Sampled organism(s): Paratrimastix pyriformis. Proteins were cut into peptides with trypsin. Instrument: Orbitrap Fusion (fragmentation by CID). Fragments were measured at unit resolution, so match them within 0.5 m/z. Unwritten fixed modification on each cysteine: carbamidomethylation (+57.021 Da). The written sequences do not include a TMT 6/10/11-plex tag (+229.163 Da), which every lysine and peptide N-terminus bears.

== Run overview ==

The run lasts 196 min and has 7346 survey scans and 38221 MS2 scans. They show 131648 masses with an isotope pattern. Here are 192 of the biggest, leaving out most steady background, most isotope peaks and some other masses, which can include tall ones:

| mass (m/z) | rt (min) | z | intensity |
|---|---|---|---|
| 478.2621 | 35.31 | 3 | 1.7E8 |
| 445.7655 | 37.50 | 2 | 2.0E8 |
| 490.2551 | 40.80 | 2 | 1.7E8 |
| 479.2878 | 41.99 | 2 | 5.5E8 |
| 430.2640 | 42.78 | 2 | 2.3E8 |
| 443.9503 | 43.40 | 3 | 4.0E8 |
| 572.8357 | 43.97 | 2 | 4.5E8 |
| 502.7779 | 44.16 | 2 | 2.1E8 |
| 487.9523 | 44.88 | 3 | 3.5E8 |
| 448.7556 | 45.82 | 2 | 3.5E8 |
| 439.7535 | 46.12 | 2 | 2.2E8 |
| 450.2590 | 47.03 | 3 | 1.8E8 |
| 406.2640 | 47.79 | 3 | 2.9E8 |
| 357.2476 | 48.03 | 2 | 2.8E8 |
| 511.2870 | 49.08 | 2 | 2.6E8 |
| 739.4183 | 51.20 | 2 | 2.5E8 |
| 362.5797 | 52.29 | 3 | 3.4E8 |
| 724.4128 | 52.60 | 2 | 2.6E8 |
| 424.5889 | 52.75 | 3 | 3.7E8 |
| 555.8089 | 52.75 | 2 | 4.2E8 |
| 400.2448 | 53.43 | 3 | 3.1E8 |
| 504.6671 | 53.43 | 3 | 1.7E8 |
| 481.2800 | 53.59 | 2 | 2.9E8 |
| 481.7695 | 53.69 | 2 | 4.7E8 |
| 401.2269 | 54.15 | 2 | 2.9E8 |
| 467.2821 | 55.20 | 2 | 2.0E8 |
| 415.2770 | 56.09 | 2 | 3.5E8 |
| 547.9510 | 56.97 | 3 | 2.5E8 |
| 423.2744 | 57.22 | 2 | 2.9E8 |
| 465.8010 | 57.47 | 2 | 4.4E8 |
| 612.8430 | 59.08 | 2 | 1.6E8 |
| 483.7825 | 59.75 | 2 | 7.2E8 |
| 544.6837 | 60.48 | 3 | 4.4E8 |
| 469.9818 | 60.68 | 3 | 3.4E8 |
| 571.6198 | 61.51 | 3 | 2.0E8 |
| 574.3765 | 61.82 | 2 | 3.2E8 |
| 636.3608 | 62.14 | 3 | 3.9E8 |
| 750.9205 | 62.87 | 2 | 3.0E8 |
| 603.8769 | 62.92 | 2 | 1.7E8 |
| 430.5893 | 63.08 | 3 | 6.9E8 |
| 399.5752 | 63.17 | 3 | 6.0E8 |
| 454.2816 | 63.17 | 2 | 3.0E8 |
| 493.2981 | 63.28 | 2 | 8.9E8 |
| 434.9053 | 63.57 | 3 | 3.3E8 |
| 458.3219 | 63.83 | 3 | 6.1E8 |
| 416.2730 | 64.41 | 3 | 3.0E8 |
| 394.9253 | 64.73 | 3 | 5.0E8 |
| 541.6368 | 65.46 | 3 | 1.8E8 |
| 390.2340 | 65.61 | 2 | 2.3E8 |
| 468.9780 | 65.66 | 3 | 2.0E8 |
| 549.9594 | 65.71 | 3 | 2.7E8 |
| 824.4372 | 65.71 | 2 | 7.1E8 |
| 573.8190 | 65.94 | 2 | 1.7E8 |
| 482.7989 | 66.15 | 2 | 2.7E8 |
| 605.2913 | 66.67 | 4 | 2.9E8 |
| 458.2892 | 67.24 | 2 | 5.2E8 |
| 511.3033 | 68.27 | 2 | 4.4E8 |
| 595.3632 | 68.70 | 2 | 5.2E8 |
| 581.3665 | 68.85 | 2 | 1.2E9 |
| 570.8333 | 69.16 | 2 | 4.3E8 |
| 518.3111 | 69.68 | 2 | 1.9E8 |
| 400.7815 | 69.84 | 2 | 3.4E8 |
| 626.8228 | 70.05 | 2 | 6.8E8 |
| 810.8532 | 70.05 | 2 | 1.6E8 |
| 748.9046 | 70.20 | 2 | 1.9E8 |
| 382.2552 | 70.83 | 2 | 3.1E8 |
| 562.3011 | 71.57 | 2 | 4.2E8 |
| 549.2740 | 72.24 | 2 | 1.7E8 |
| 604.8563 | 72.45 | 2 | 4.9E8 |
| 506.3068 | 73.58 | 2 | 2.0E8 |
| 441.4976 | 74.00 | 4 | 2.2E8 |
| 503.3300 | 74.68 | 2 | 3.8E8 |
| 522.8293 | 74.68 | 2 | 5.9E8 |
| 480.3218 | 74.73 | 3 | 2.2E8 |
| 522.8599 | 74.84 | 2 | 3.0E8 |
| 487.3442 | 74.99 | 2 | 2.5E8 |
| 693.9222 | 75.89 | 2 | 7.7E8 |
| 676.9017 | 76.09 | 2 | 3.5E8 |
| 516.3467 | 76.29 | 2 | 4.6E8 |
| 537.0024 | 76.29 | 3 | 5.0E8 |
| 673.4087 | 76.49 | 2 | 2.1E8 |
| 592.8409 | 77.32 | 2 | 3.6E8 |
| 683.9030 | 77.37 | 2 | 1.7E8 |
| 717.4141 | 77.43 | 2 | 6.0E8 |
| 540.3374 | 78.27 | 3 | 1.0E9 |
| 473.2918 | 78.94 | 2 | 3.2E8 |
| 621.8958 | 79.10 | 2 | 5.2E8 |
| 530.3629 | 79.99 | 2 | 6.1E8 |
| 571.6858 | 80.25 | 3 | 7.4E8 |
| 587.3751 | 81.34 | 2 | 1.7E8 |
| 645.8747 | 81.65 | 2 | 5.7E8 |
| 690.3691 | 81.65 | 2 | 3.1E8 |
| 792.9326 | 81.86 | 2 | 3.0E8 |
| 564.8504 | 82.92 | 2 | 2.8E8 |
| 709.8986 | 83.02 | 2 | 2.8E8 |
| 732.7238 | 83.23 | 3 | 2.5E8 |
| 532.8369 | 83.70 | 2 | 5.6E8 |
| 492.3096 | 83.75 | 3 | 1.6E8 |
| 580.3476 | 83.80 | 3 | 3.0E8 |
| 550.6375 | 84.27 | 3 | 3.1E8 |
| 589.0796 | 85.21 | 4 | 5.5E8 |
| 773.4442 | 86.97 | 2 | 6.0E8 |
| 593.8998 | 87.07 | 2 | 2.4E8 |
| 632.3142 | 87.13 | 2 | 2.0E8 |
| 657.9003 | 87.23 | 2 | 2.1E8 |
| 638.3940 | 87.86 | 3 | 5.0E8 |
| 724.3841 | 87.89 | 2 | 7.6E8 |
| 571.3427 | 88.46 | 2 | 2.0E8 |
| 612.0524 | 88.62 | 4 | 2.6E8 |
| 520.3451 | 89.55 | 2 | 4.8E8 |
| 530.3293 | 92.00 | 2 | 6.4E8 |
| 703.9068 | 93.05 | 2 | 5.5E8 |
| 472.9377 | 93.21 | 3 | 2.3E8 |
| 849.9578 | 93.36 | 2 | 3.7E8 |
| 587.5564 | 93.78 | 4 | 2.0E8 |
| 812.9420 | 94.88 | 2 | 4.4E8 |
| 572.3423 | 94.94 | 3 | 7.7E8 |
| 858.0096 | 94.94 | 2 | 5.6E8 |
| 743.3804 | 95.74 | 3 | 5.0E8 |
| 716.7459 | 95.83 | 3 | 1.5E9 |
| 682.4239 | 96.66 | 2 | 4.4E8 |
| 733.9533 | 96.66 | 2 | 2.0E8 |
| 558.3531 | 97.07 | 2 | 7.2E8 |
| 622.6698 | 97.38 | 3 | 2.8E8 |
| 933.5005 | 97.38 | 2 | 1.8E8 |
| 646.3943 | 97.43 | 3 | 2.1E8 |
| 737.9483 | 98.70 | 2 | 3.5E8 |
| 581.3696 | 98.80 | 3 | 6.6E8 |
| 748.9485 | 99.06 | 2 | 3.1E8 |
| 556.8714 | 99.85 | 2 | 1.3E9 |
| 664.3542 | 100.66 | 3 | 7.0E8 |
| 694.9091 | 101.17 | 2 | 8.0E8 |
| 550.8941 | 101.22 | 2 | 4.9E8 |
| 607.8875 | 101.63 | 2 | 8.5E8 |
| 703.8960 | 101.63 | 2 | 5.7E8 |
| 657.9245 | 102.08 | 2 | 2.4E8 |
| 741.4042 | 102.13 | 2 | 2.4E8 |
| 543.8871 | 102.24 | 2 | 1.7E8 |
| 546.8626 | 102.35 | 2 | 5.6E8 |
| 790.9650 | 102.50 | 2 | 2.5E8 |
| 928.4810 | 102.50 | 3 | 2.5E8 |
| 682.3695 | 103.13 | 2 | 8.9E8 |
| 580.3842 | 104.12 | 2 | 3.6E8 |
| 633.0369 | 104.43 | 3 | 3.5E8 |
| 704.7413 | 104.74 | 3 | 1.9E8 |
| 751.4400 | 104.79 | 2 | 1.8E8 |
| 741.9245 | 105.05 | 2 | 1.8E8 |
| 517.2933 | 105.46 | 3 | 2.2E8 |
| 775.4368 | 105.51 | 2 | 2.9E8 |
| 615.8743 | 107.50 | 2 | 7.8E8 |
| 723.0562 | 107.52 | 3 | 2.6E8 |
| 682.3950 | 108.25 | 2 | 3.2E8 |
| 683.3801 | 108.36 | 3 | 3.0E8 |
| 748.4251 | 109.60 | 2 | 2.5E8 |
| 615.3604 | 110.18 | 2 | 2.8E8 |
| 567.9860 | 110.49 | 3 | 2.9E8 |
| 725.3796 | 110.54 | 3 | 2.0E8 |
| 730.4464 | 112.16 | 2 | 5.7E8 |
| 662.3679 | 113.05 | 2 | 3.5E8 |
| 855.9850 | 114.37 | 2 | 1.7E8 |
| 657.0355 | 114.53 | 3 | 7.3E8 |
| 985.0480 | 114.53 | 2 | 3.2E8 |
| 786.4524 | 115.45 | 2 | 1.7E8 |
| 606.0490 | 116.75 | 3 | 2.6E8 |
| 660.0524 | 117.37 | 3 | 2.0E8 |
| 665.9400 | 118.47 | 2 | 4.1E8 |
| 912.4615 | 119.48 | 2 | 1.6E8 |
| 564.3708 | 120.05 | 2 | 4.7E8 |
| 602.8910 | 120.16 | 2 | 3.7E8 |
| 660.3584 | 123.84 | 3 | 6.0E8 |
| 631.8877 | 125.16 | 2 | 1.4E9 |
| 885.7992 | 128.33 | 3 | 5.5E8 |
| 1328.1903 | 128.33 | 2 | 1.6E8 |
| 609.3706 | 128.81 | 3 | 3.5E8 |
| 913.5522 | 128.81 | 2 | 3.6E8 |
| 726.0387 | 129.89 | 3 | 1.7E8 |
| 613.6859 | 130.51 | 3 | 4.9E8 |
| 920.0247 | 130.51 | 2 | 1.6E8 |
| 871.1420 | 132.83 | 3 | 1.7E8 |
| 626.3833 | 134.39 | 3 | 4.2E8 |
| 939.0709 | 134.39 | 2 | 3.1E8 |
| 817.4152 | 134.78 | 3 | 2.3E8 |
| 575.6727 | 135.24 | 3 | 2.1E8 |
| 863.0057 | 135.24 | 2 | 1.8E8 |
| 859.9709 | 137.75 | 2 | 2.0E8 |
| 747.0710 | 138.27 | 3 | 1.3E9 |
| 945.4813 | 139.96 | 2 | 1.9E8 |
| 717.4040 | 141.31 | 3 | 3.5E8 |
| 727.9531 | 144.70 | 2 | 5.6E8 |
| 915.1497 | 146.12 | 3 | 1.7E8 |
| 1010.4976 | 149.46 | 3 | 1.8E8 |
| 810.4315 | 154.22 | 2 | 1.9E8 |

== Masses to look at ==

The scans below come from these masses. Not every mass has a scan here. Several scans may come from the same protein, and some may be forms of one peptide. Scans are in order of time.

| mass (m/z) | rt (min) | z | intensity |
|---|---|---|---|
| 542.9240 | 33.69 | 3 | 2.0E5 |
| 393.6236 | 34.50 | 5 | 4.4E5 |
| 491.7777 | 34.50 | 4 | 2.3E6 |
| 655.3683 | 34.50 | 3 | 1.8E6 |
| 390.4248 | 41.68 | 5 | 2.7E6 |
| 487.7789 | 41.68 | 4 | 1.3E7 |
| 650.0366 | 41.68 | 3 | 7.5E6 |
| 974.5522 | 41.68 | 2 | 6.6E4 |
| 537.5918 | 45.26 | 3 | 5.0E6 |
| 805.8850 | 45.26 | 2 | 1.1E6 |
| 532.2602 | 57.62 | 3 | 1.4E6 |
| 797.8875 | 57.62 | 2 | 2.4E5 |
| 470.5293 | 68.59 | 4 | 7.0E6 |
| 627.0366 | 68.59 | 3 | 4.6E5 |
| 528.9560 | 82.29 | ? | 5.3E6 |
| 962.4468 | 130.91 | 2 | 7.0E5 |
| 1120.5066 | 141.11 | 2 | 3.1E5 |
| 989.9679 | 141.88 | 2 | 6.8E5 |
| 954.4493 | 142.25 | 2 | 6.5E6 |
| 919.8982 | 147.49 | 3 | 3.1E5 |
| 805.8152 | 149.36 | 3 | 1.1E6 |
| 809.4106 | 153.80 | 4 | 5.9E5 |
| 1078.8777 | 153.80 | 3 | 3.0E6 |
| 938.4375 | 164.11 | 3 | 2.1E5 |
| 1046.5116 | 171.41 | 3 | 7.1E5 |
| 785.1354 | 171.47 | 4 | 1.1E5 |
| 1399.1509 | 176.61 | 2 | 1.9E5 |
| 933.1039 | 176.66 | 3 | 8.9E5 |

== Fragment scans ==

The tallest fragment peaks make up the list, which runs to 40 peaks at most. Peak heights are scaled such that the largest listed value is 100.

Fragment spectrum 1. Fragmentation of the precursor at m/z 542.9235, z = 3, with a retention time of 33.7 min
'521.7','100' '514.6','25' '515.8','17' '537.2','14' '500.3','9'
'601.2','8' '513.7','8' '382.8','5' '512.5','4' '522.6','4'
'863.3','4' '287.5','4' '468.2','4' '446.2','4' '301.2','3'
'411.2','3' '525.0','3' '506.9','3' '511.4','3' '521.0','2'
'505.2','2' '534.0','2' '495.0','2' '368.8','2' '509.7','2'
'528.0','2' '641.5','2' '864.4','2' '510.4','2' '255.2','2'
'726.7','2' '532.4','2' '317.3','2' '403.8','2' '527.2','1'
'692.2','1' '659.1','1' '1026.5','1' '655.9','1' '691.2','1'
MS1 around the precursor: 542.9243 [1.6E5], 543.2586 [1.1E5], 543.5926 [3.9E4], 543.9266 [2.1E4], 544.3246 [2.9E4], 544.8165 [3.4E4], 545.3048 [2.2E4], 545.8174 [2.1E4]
Suggested sequence: M[+15.9949]SHYGNM[+15.9949]VEAAR [99%]
From: glycine dehydrogenase (aminomethyl-transferring) (PAPYR_3126, A0ABQ8UMW0)
Annotated peaks: 863.3 [y8]; 513.7 [y9^2]; 601.2 [b3]; 301.2 [b3^2]; 411.2 [b5^2]; 468.2 [b6^2]; 537.2 [precursor-18^3]; 864.4 [y8+i]

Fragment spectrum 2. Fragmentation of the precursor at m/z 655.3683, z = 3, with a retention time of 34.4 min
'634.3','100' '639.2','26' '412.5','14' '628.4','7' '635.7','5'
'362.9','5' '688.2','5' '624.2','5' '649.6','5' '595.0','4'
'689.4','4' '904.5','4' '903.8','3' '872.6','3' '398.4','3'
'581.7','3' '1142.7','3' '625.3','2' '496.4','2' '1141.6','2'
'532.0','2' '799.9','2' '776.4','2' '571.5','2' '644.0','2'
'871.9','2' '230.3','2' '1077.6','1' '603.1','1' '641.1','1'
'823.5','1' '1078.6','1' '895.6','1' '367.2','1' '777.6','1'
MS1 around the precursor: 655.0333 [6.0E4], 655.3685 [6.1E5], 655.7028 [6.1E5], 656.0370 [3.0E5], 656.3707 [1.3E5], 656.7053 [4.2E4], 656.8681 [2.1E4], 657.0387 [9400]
Suggested sequence: HKVPAAVDHTM[+15.9949]QR [99%]
From: glycine dehydrogenase (aminomethyl-transferring) (PAPYR_3126, A0ABQ8UMW0)
Annotated peaks: 688.2 [y5]; 1141.6 [y10]; 367.2 [b1]; 362.9 [b2^2]; 412.5 [b3^2]; 496.4 [b5^2]; 532.0 [b6^2]; 581.7 [b7^2]; 639.2 [b8^2]; 649.6 [precursor-18^3]

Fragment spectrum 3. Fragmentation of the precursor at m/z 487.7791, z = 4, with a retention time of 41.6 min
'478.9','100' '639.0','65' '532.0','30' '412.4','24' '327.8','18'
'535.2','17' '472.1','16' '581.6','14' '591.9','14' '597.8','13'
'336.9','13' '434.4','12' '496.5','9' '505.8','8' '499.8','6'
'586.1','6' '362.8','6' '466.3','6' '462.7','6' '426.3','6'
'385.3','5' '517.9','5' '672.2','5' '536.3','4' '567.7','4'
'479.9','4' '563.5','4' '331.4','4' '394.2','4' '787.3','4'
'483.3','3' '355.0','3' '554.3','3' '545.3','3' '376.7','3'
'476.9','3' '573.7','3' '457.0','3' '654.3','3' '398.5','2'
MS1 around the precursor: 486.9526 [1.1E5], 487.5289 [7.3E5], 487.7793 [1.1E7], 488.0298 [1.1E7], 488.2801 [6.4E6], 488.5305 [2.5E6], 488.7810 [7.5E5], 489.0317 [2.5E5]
Compared with scan 2, this peptide measures about 16.00 Da lighter. The peaks in common include that scan's b3^2, b5^2, b6^2, b7^2 and b8^2. Moved by the same mass: scan 2's y5 to 672.2.
Suggested sequence: HKVPAAVDHTMQR [99%]
From: glycine dehydrogenase (aminomethyl-transferring) (PAPYR_3126, A0ABQ8UMW0)
Annotated peaks: 434.4 [y3]; 535.2 [y4]; 672.2 [y5]; 336.9 [y5^2]; 787.3 [y6]; 394.2 [y6^2]; 478.9 [y8^2]; 563.5 [y10^2]; 412.4 [b3^2]; 496.5 [b5^2]; 532.0 [b6^2]; 581.6 [b7^2]; 639.0 [b8^2]; 472.1 [b9^3]; 654.3 [y5-18]; 536.3 [y4+i]

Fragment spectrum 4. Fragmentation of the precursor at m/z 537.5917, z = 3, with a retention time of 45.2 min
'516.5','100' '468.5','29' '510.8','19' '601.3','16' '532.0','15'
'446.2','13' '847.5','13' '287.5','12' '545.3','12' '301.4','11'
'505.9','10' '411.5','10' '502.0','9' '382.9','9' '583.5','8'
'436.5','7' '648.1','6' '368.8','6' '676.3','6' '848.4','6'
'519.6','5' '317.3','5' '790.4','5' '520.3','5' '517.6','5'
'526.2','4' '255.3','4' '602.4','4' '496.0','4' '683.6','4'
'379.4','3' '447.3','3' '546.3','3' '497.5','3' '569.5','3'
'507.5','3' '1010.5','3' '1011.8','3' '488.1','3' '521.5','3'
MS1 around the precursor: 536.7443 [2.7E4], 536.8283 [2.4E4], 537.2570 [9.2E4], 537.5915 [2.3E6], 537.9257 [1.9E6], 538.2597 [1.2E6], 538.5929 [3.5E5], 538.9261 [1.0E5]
Relative to scan 1, the neutral mass is about 16.00 Da lighter. Recurring here: scan 1's b3, b3^2 and b6^2. Moved by the same mass, divided by the ion's charge: that scan's y8 to 847.5, y9^2 to 505.9.
Suggested sequence: M[+15.9949]SHYGNMVEAAR [99%]
From: glycine dehydrogenase (aminomethyl-transferring) (PAPYR_3126, A0ABQ8UMW0)
Annotated peaks: 317.3 [y3]; 446.2 [y4]; 545.3 [y5]; 676.3 [y6]; 790.4 [y7]; 847.5 [y8]; 1010.5 [y9]; 505.9 [y9^2]; 601.3 [b3]; 301.4 [b3^2]; 382.9 [b4^2]; 468.5 [b6^2]; 583.5 [b8^2]; 532.0 [precursor-18^3]; 447.3 [y4+i]; 546.3 [y5+i]; 602.4 [b3+i]; 848.4 [y8+i]

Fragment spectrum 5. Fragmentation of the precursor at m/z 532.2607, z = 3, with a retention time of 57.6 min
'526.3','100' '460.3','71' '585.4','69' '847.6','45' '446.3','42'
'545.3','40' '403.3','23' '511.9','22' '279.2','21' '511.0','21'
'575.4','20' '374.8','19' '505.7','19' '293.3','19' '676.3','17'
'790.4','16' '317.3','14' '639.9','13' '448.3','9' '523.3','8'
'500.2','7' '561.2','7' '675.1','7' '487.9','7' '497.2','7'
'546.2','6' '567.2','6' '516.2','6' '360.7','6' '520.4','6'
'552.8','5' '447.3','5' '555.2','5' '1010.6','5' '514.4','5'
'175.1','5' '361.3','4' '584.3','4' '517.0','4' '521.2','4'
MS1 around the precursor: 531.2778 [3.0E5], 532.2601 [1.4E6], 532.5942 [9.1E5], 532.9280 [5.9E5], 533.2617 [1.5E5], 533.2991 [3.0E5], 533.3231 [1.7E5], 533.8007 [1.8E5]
Relative to scan 4, this peptide measures about 15.99 Da lighter. The peaks in common include that scan's y3, y4, y5, y6, y7, y8, y9 and y9^2. Shifted by that mass, divided by the ion's charge: scan 4's b3 to 585.4, b3^2 to 293.3, b4^2 to 374.8, b6^2 to 460.3, b8^2 to 575.4.
Suggested sequence: MSHYGNMVEAAR [99%]
From: glycine dehydrogenase (aminomethyl-transferring) (PAPYR_3126, A0ABQ8UMW0)
Annotated peaks: 175.1 [y1]; 317.3 [y3]; 446.3 [y4]; 545.3 [y5]; 676.3 [y6]; 790.4 [y7]; 847.6 [y8]; 1010.6 [y9]; 505.7 [y9^2]; 361.3 [b1]; 448.3 [b2]; 585.4 [b3]; 293.3 [b3^2]; 374.8 [b4^2]; 403.3 [b5^2]; 460.3 [b6^2]; 575.4 [b8^2]; 639.9 [b9^2]; 567.2 [b3-18]; 447.3 [y4+i]; 546.2 [y5+i]

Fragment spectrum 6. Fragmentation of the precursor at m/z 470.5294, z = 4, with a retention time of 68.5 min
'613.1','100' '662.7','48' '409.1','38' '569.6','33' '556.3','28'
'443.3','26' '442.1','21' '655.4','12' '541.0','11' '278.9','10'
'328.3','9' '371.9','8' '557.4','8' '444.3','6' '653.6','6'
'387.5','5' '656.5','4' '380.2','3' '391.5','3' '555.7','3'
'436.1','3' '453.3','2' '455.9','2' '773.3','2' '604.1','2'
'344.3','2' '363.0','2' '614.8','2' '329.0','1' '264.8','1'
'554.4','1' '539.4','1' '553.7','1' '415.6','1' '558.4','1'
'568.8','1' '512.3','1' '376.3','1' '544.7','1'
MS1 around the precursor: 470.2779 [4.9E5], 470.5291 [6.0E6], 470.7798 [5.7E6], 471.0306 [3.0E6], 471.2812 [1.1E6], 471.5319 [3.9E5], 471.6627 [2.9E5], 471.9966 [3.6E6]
Suggested sequence: NVLVSGGLHPHYK [99%]
From: glycine dehydrogenase (aminomethyl-transferring) (PAPYR_3126, A0ABQ8UMW0)
Annotated peaks: 773.3 [y4]; 455.9 [y5^2]; 541.0 [y7^2]; 569.6 [y8^2]; 380.2 [y8^3]; 613.1 [y9^2]; 409.1 [y9^3]; 662.7 [y10^2]; 344.3 [b1]; 443.3 [b2]; 556.3 [b3]; 278.9 [b3^2]; 655.4 [b4]; 328.3 [b4^2]; 371.9 [b5^2]; 444.3 [b2+i]; 557.4 [b3+i]; 656.5 [b4+i]

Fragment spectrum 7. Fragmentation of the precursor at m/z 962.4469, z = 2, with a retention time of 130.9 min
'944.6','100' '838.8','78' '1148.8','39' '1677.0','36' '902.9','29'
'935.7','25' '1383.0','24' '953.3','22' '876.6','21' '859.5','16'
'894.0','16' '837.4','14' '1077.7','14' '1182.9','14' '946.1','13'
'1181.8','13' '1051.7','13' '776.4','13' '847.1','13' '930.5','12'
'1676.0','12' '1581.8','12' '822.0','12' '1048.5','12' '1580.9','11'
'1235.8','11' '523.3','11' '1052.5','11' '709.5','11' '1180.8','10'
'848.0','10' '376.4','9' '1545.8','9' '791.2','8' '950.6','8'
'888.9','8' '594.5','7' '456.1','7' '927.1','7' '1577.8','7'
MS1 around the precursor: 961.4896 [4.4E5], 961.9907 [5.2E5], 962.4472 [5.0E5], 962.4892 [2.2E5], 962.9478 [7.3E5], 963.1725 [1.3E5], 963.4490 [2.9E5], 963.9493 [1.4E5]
Suggested sequence: LLGTDFSNASM[+15.9949]YDGST [99%]
From: glycine dehydrogenase (aminomethyl-transferring) (PAPYR_3126, A0ABQ8UMW0)
Annotated peaks: 776.4 [y7]; 1048.5 [y10]; 1581.8 [y15]; 876.6 [b6]; 1077.7 [b8]; 1148.8 [b9]; 1235.8 [b10]; 1383.0 [b11]; 1545.8 [b12]; 935.7 [a7]; 953.3 [precursor-18^2]

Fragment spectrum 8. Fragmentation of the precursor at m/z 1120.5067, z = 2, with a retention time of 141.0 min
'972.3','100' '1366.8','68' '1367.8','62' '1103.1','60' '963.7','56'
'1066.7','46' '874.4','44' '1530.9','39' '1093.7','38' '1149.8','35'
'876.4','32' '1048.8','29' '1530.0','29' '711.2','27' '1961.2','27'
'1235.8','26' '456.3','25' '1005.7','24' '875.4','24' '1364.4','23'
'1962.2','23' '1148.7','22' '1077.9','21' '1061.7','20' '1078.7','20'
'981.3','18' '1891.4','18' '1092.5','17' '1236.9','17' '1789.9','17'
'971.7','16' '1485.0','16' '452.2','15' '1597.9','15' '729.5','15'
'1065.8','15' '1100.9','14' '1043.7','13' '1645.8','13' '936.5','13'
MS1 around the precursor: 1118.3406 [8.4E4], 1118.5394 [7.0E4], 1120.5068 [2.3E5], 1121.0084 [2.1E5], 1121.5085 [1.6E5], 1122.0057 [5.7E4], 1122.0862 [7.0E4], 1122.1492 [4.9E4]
Against scan 7, the neutral mass is about 316.12 Da heavier. Shared peaks include that scan's b6, b8, b9 and b10. Moved by the same mass: scan 7's y7 to 1092.5 (y10 here), y10 to 1364.4 (y13 here).
Suggested sequence: LLGTDFSNASMYDGSTACT [99%]
From: glycine dehydrogenase (aminomethyl-transferring) (PAPYR_3126, A0ABQ8UMW0)
Annotated peaks: 452.2 [y4]; 711.2 [y7]; 874.4 [y8]; 1005.7 [y9]; 1092.5 [y10]; 1364.4 [y13]; 456.3 [b2]; 729.5 [b5]; 876.4 [b6]; 963.7 [b7]; 1077.9 [b8]; 1148.7 [b9]; 1235.8 [b10]; 1366.8 [b11]; 1530.0 [b12]; 1961.2 [b17]; 875.4 [y8+i]; 1236.9 [b10+i]; 1367.8 [b11+i]; 1962.2 [b17+i]

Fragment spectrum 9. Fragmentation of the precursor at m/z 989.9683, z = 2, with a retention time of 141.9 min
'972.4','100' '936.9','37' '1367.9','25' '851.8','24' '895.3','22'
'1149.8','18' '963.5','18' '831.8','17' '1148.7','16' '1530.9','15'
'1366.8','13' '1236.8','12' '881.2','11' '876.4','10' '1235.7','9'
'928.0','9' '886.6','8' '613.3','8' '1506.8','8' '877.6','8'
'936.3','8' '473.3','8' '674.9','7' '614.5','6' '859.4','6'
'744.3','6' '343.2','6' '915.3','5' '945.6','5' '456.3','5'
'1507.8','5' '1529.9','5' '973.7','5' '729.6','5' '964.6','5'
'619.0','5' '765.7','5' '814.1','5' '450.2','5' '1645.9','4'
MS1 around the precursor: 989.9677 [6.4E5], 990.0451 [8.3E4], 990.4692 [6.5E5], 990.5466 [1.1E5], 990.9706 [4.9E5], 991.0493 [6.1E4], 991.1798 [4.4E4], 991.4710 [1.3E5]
Against scan 8, this peptide measures about 261.08 Da lighter. Shared peaks include scan 8's b2, b5, b6, b7, b9, b10, b11 and b12. Moved by the same mass: scan 8's y7 to 450.2 (y5 here), y8 to 613.3 (y6 here), y9 to 744.3 (y7 here).
Suggested sequence: LLGTDFSNASMYDGSTA [99%]
From: glycine dehydrogenase (aminomethyl-transferring) (PAPYR_3126, A0ABQ8UMW0)
Annotated peaks: 450.2 [y5]; 613.3 [y6]; 744.3 [y7]; 343.2 [b1]; 456.3 [b2]; 614.5 [b4]; 729.6 [b5]; 876.4 [b6]; 963.5 [b7]; 1148.7 [b9]; 1235.7 [b10]; 1366.8 [b11]; 1529.9 [b12]; 945.6 [b7-18]; 964.6 [b7+i]

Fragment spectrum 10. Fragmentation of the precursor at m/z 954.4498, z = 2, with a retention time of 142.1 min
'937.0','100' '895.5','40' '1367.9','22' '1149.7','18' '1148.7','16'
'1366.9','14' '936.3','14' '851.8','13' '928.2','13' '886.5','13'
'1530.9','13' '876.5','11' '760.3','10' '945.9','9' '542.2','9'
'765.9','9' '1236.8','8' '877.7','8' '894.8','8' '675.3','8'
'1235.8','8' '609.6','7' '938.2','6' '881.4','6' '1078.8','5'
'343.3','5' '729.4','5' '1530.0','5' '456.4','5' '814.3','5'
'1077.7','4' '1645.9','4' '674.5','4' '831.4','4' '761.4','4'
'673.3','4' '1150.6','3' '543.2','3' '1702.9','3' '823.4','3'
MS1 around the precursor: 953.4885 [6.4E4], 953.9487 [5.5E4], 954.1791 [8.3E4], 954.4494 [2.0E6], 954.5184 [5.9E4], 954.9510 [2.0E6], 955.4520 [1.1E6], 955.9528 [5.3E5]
Relative to scan 7, this peptide measures about 15.99 Da lighter. Recurring here: scan 7's b6, b8, b9 and b10. Shifted by that mass: scan 7's b11 to 1366.9, b12 to 1530.0, y7 to 760.3.
Suggested sequence: LLGTDFSNASMYDGST [99%]
From: glycine dehydrogenase (aminomethyl-transferring) (PAPYR_3126, A0ABQ8UMW0)
Annotated peaks: 542.2 [y5]; 673.3 [y6]; 760.3 [y7]; 831.4 [y8]; 343.3 [b1]; 456.4 [b2]; 729.4 [b5]; 876.5 [b6]; 1077.7 [b8]; 1148.7 [b9]; 1235.8 [b10]; 1366.9 [b11]; 1530.0 [b12]; 543.2 [y5+i]; 761.4 [y7+i]

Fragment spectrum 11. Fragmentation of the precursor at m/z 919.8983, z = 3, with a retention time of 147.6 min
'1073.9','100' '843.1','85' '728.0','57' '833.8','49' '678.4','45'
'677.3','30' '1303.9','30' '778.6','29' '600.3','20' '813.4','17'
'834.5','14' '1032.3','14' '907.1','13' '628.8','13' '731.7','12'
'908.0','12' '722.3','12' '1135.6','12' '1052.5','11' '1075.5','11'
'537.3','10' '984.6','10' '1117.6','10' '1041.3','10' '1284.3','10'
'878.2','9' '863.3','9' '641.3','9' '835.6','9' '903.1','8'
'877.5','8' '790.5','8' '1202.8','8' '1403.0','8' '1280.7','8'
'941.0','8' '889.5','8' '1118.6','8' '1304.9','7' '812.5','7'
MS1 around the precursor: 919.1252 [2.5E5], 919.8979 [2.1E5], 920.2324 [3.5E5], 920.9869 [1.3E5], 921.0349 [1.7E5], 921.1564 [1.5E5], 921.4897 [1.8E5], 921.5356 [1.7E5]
Suggested sequence: KN[+0.9840]GTLLIGVVTEPVSLGMIK [90%]
From: glycine dehydrogenase (aminomethyl-transferring) (PAPYR_3126, A0ABQ8UMW0)
Annotated peaks: 790.5 [y5]; 877.5 [y6]; 1073.9 [y8]; 1202.8 [y9]; 1303.9 [y10]; 1403.0 [y11]; 678.4 [b9^2]; 728.0 [b10^2]; 778.6 [b11^2]; 843.1 [b12^2]; 984.6 [b15^2]; 1041.3 [b16^2]; 1135.6 [b18^2]; 1032.3 [b16-18^2]; 731.7 [a3]; 1304.9 [y10+i]

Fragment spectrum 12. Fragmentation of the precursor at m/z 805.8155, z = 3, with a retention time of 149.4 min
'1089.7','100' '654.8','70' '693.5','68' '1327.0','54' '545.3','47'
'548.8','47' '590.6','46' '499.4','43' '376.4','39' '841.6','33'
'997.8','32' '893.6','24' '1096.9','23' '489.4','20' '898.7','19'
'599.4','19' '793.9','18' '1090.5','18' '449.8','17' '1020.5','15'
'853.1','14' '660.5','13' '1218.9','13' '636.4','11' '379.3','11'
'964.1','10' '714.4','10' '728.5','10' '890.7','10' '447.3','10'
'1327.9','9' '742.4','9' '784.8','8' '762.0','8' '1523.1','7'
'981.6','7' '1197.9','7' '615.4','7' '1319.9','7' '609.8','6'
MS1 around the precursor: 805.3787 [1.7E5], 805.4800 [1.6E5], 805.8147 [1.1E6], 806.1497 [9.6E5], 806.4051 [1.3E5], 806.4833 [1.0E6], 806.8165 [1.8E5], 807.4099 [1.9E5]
Suggested sequence: NGTLLIGVVTEPVSLGM[+15.9949]IK [99%]
From: glycine dehydrogenase (aminomethyl-transferring) (PAPYR_3126, A0ABQ8UMW0)
Annotated peaks: 376.4 [y1]; 489.4 [y2]; 636.4 [y3]; 693.5 [y4]; 893.6 [y6]; 447.3 [y6^2]; 1089.7 [y8]; 545.3 [y8^2]; 1218.9 [y9]; 609.8 [y9^2]; 1319.9 [y10]; 660.5 [y10^2]; 615.4 [b4]; 728.5 [b5]; 841.6 [b6]; 898.7 [b7]; 997.8 [b8]; 1096.9 [b9]; 548.8 [b9^2]; 1197.9 [b10]; 599.4 [b10^2]; 1327.0 [b11]; 1523.1 [b13]; 762.0 [b13^2]; 890.7 [b16^2]; 964.1 [b17^2]; 1020.5 [b18^2]; 590.6 [b10-18^2]; 654.8 [b11-18^2]; 853.1 [b15-18^2]; 1090.5 [y8+i]; 1327.9 [b11+i]

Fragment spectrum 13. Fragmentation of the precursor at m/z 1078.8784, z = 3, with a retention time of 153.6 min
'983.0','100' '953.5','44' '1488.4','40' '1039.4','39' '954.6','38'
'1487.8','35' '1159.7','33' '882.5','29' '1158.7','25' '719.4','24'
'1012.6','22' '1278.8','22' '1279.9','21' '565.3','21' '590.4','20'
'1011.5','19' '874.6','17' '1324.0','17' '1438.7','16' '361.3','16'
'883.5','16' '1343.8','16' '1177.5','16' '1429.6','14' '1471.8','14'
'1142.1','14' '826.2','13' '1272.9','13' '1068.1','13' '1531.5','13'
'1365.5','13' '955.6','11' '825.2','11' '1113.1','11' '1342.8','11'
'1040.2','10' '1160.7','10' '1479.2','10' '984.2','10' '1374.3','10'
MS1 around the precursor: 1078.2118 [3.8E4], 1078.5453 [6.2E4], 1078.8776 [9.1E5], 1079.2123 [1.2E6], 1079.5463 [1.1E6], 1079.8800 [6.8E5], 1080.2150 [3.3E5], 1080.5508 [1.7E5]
Suggested sequence: AYTPYQPEVSQGTLQALFEYETQVSR [90%]
From: glycine dehydrogenase (aminomethyl-transferring) (PAPYR_3126, A0ABQ8UMW0)
Annotated peaks: 361.3 [y3]; 590.4 [y5]; 719.4 [y6]; 882.5 [y7]; 1011.5 [y8]; 1158.7 [y9]; 1342.8 [y11]; 565.3 [b3]; 953.5 [b6]; 1039.4 [b17^2]; 1177.5 [b19^2]; 1278.8 [b9 or y22-17^2]; 883.5 [y7+i]

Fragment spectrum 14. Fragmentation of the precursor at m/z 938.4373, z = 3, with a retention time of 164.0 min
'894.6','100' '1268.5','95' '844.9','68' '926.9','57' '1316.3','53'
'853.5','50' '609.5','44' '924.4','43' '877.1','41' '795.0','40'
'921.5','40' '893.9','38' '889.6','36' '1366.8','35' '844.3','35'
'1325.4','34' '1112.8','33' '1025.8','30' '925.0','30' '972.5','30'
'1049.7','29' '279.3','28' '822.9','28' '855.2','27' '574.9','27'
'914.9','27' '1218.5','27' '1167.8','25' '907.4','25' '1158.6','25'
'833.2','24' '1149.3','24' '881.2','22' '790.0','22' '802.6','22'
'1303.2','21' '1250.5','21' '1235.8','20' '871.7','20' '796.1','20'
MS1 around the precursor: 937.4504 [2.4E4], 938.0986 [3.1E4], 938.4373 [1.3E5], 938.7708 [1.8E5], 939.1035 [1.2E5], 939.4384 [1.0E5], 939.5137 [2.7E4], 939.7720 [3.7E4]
Against scan 8, the neutral mass is about 573.29 Da heavier. The peaks in common include scan 8's b10 and b11. Shifted by that mass: that scan's y4 to 1025.8 (y9 here).
Suggested sequence: LLGTDFSNASMYDGSTACTEAILM[+15.9949] [90%]
From: glycine dehydrogenase (aminomethyl-transferring) (PAPYR_3126, A0ABQ8UMW0)
Annotated peaks: 279.3 [y2]; 853.5 [y7]; 924.4 [y8]; 1025.8 [y9]; 1112.8 [y10]; 1235.8 [b10]; 1366.8 [b11]; 822.9 [b13^2]; 1268.5 [b22^2]; 1049.7 [a8]

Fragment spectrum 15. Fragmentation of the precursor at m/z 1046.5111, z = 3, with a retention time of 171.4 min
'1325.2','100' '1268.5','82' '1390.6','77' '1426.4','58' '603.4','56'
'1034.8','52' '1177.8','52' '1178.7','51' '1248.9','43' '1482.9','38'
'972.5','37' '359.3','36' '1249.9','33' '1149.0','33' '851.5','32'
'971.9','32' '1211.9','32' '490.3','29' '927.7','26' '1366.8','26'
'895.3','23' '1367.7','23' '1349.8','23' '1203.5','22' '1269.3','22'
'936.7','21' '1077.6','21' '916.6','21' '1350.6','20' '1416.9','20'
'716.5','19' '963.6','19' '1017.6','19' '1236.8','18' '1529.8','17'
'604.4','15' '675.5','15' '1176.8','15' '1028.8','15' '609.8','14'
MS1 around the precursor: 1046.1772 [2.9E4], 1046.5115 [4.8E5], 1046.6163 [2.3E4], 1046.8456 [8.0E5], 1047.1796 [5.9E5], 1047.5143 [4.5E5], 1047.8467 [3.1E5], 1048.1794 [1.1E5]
Compared with scan 8, the neutral mass is about 897.51 Da heavier. Recurring here: scan 8's b7, b8, b11 and b12. Shifted by that mass: that scan's y4 to 1349.8 (y12 here).
Suggested sequence: LLGTDFSNASMYDGSTACTEAILMALR [99%]
From: glycine dehydrogenase (aminomethyl-transferring) (PAPYR_3126, A0ABQ8UMW0)
Annotated peaks: 359.3 [y3]; 490.3 [y4]; 603.4 [y5]; 716.5 [y6]; 916.6 [y8]; 1017.6 [y9]; 1177.8 [y10]; 1248.9 [y11]; 1349.8 [y12]; 675.5 [y12^2]; 963.6 [b7]; 1077.6 [b8]; 1366.8 [b11]; 1529.8 [b12]; 851.5 [b14^2]; 895.3 [b15^2]; 1211.9 [b21^2]; 1268.5 [b22^2]; 1390.6 [b24^2]; 936.7 [b16-18^2]; 1416.9 [b25-18^2]; 604.4 [y5+i]; 1249.9 [y11+i]; 1350.6 [y12+i]; 1367.7 [b11+i]

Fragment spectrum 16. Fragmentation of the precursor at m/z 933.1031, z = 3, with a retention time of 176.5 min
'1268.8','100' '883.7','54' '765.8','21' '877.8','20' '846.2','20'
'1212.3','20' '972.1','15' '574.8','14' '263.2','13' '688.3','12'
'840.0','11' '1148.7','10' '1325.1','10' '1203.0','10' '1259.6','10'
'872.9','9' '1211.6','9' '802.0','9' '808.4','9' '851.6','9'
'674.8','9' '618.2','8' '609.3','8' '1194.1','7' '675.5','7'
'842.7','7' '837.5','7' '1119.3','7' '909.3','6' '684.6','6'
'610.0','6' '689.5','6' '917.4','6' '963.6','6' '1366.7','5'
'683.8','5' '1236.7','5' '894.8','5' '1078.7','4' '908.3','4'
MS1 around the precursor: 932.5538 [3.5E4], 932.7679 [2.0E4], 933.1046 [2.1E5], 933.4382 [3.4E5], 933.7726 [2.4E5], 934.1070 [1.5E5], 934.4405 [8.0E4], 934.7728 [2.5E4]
Compared with scan 14, the neutral mass is about 16.00 Da lighter. Shared peaks include scan 14's b11. Shifted by that mass: scan 14's y2 to 263.2, y7 to 837.5, y8 to 908.3.
Suggested sequence: LLGTDFSNASMYDGSTACTEAILM [90%]
From: glycine dehydrogenase (aminomethyl-transferring) (PAPYR_3126, A0ABQ8UMW0)
Annotated peaks: 263.2 [y2]; 837.5 [y7]; 908.3 [y8]; 963.6 [b7]; 1148.7 [b9]; 1366.7 [b11]; 765.8 [b12^2]; 851.6 [b14^2]; 1211.6 [b21^2]; 1325.1 [b23^2]; 883.7 [b23^3]; 1078.7 [y10-18]; 842.7 [b14-18^2]; 972.1 [b17-18^2]

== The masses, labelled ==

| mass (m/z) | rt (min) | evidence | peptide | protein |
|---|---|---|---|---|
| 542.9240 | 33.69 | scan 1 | M[+15.9949]SHYGNM[+15.9949]VEAAR | glycine dehydrogenase (aminomethyl-transferring) (A0ABQ8UMW0) |
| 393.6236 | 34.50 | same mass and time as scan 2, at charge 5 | HKVPAAVDHTM[+15.9949]QR | glycine dehydrogenase (aminomethyl-transferring) (A0ABQ8UMW0) |
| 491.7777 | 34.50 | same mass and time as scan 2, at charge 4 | HKVPAAVDHTM[+15.9949]QR | glycine dehydrogenase (aminomethyl-transferring) (A0ABQ8UMW0) |
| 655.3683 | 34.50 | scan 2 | HKVPAAVDHTM[+15.9949]QR | glycine dehydrogenase (aminomethyl-transferring) (A0ABQ8UMW0) |
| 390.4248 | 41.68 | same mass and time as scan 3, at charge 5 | HKVPAAVDHTMQR | glycine dehydrogenase (aminomethyl-transferring) (A0ABQ8UMW0) |
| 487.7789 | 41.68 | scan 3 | HKVPAAVDHTMQR | glycine dehydrogenase (aminomethyl-transferring) (A0ABQ8UMW0) |
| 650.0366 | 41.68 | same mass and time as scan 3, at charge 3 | HKVPAAVDHTMQR | glycine dehydrogenase (aminomethyl-transferring) (A0ABQ8UMW0) |
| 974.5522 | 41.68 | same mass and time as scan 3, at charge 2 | HKVPAAVDHTMQR | glycine dehydrogenase (aminomethyl-transferring) (A0ABQ8UMW0) |
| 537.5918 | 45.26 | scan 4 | M[+15.9949]SHYGNMVEAAR | glycine dehydrogenase (aminomethyl-transferring) (A0ABQ8UMW0) |
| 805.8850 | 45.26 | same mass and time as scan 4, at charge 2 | M[+15.9949]SHYGNMVEAAR | glycine dehydrogenase (aminomethyl-transferring) (A0ABQ8UMW0) |
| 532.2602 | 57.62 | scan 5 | MSHYGNMVEAAR | glycine dehydrogenase (aminomethyl-transferring) (A0ABQ8UMW0) |
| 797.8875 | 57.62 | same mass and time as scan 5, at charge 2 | MSHYGNMVEAAR | glycine dehydrogenase (aminomethyl-transferring) (A0ABQ8UMW0) |
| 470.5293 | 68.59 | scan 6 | NVLVSGGLHPHYK | glycine dehydrogenase (aminomethyl-transferring) (A0ABQ8UMW0) |
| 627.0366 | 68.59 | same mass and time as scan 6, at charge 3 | NVLVSGGLHPHYK | glycine dehydrogenase (aminomethyl-transferring) (A0ABQ8UMW0) |
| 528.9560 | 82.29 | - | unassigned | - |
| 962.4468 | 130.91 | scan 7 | LLGTDFSNASM[+15.9949]YDGST | glycine dehydrogenase (aminomethyl-transferring) (A0ABQ8UMW0) |
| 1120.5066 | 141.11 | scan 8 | LLGTDFSNASMYDGSTACT | glycine dehydrogenase (aminomethyl-transferring) (A0ABQ8UMW0) |
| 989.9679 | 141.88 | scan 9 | LLGTDFSNASMYDGSTA | glycine dehydrogenase (aminomethyl-transferring) (A0ABQ8UMW0) |
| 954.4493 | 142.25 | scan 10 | LLGTDFSNASMYDGST | glycine dehydrogenase (aminomethyl-transferring) (A0ABQ8UMW0) |
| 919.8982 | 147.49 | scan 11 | KN[+0.9840]GTLLIGVVTEPVSLGMIK | glycine dehydrogenase (aminomethyl-transferring) (A0ABQ8UMW0) |
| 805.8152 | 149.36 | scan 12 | NGTLLIGVVTEPVSLGM[+15.9949]IK | glycine dehydrogenase (aminomethyl-transferring) (A0ABQ8UMW0) |
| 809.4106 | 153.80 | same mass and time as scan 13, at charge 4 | AYTPYQPEVSQGTLQALFEYETQVSR | glycine dehydrogenase (aminomethyl-transferring) (A0ABQ8UMW0) |
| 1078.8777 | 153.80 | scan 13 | AYTPYQPEVSQGTLQALFEYETQVSR | glycine dehydrogenase (aminomethyl-transferring) (A0ABQ8UMW0) |
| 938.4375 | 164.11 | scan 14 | LLGTDFSNASMYDGSTACTEAILM[+15.9949] | glycine dehydrogenase (aminomethyl-transferring) (A0ABQ8UMW0) |
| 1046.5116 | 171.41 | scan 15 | LLGTDFSNASMYDGSTACTEAILMALR | glycine dehydrogenase (aminomethyl-transferring) (A0ABQ8UMW0) |
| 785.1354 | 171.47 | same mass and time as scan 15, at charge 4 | LLGTDFSNASMYDGSTACTEAILMALR | glycine dehydrogenase (aminomethyl-transferring) (A0ABQ8UMW0) |
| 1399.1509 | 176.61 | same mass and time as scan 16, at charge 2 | LLGTDFSNASMYDGSTACTEAILM | glycine dehydrogenase (aminomethyl-transferring) (A0ABQ8UMW0) |
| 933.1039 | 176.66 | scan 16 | LLGTDFSNASMYDGSTACTEAILM | glycine dehydrogenase (aminomethyl-transferring) (A0ABQ8UMW0) |

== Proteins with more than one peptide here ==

- Scans 1, 2, 3, 4, 5, 6, 7, 8, 9, 10, 11, 12, 13, 14, 15 and 16: 11 peptides of glycine dehydrogenase (aminomethyl-transferring) (PAPYR_3126, A0ABQ8UMW0). These scans cover residues 108-120, 126-178, 185-197, 206-217 and 260-279 of its 479 residues.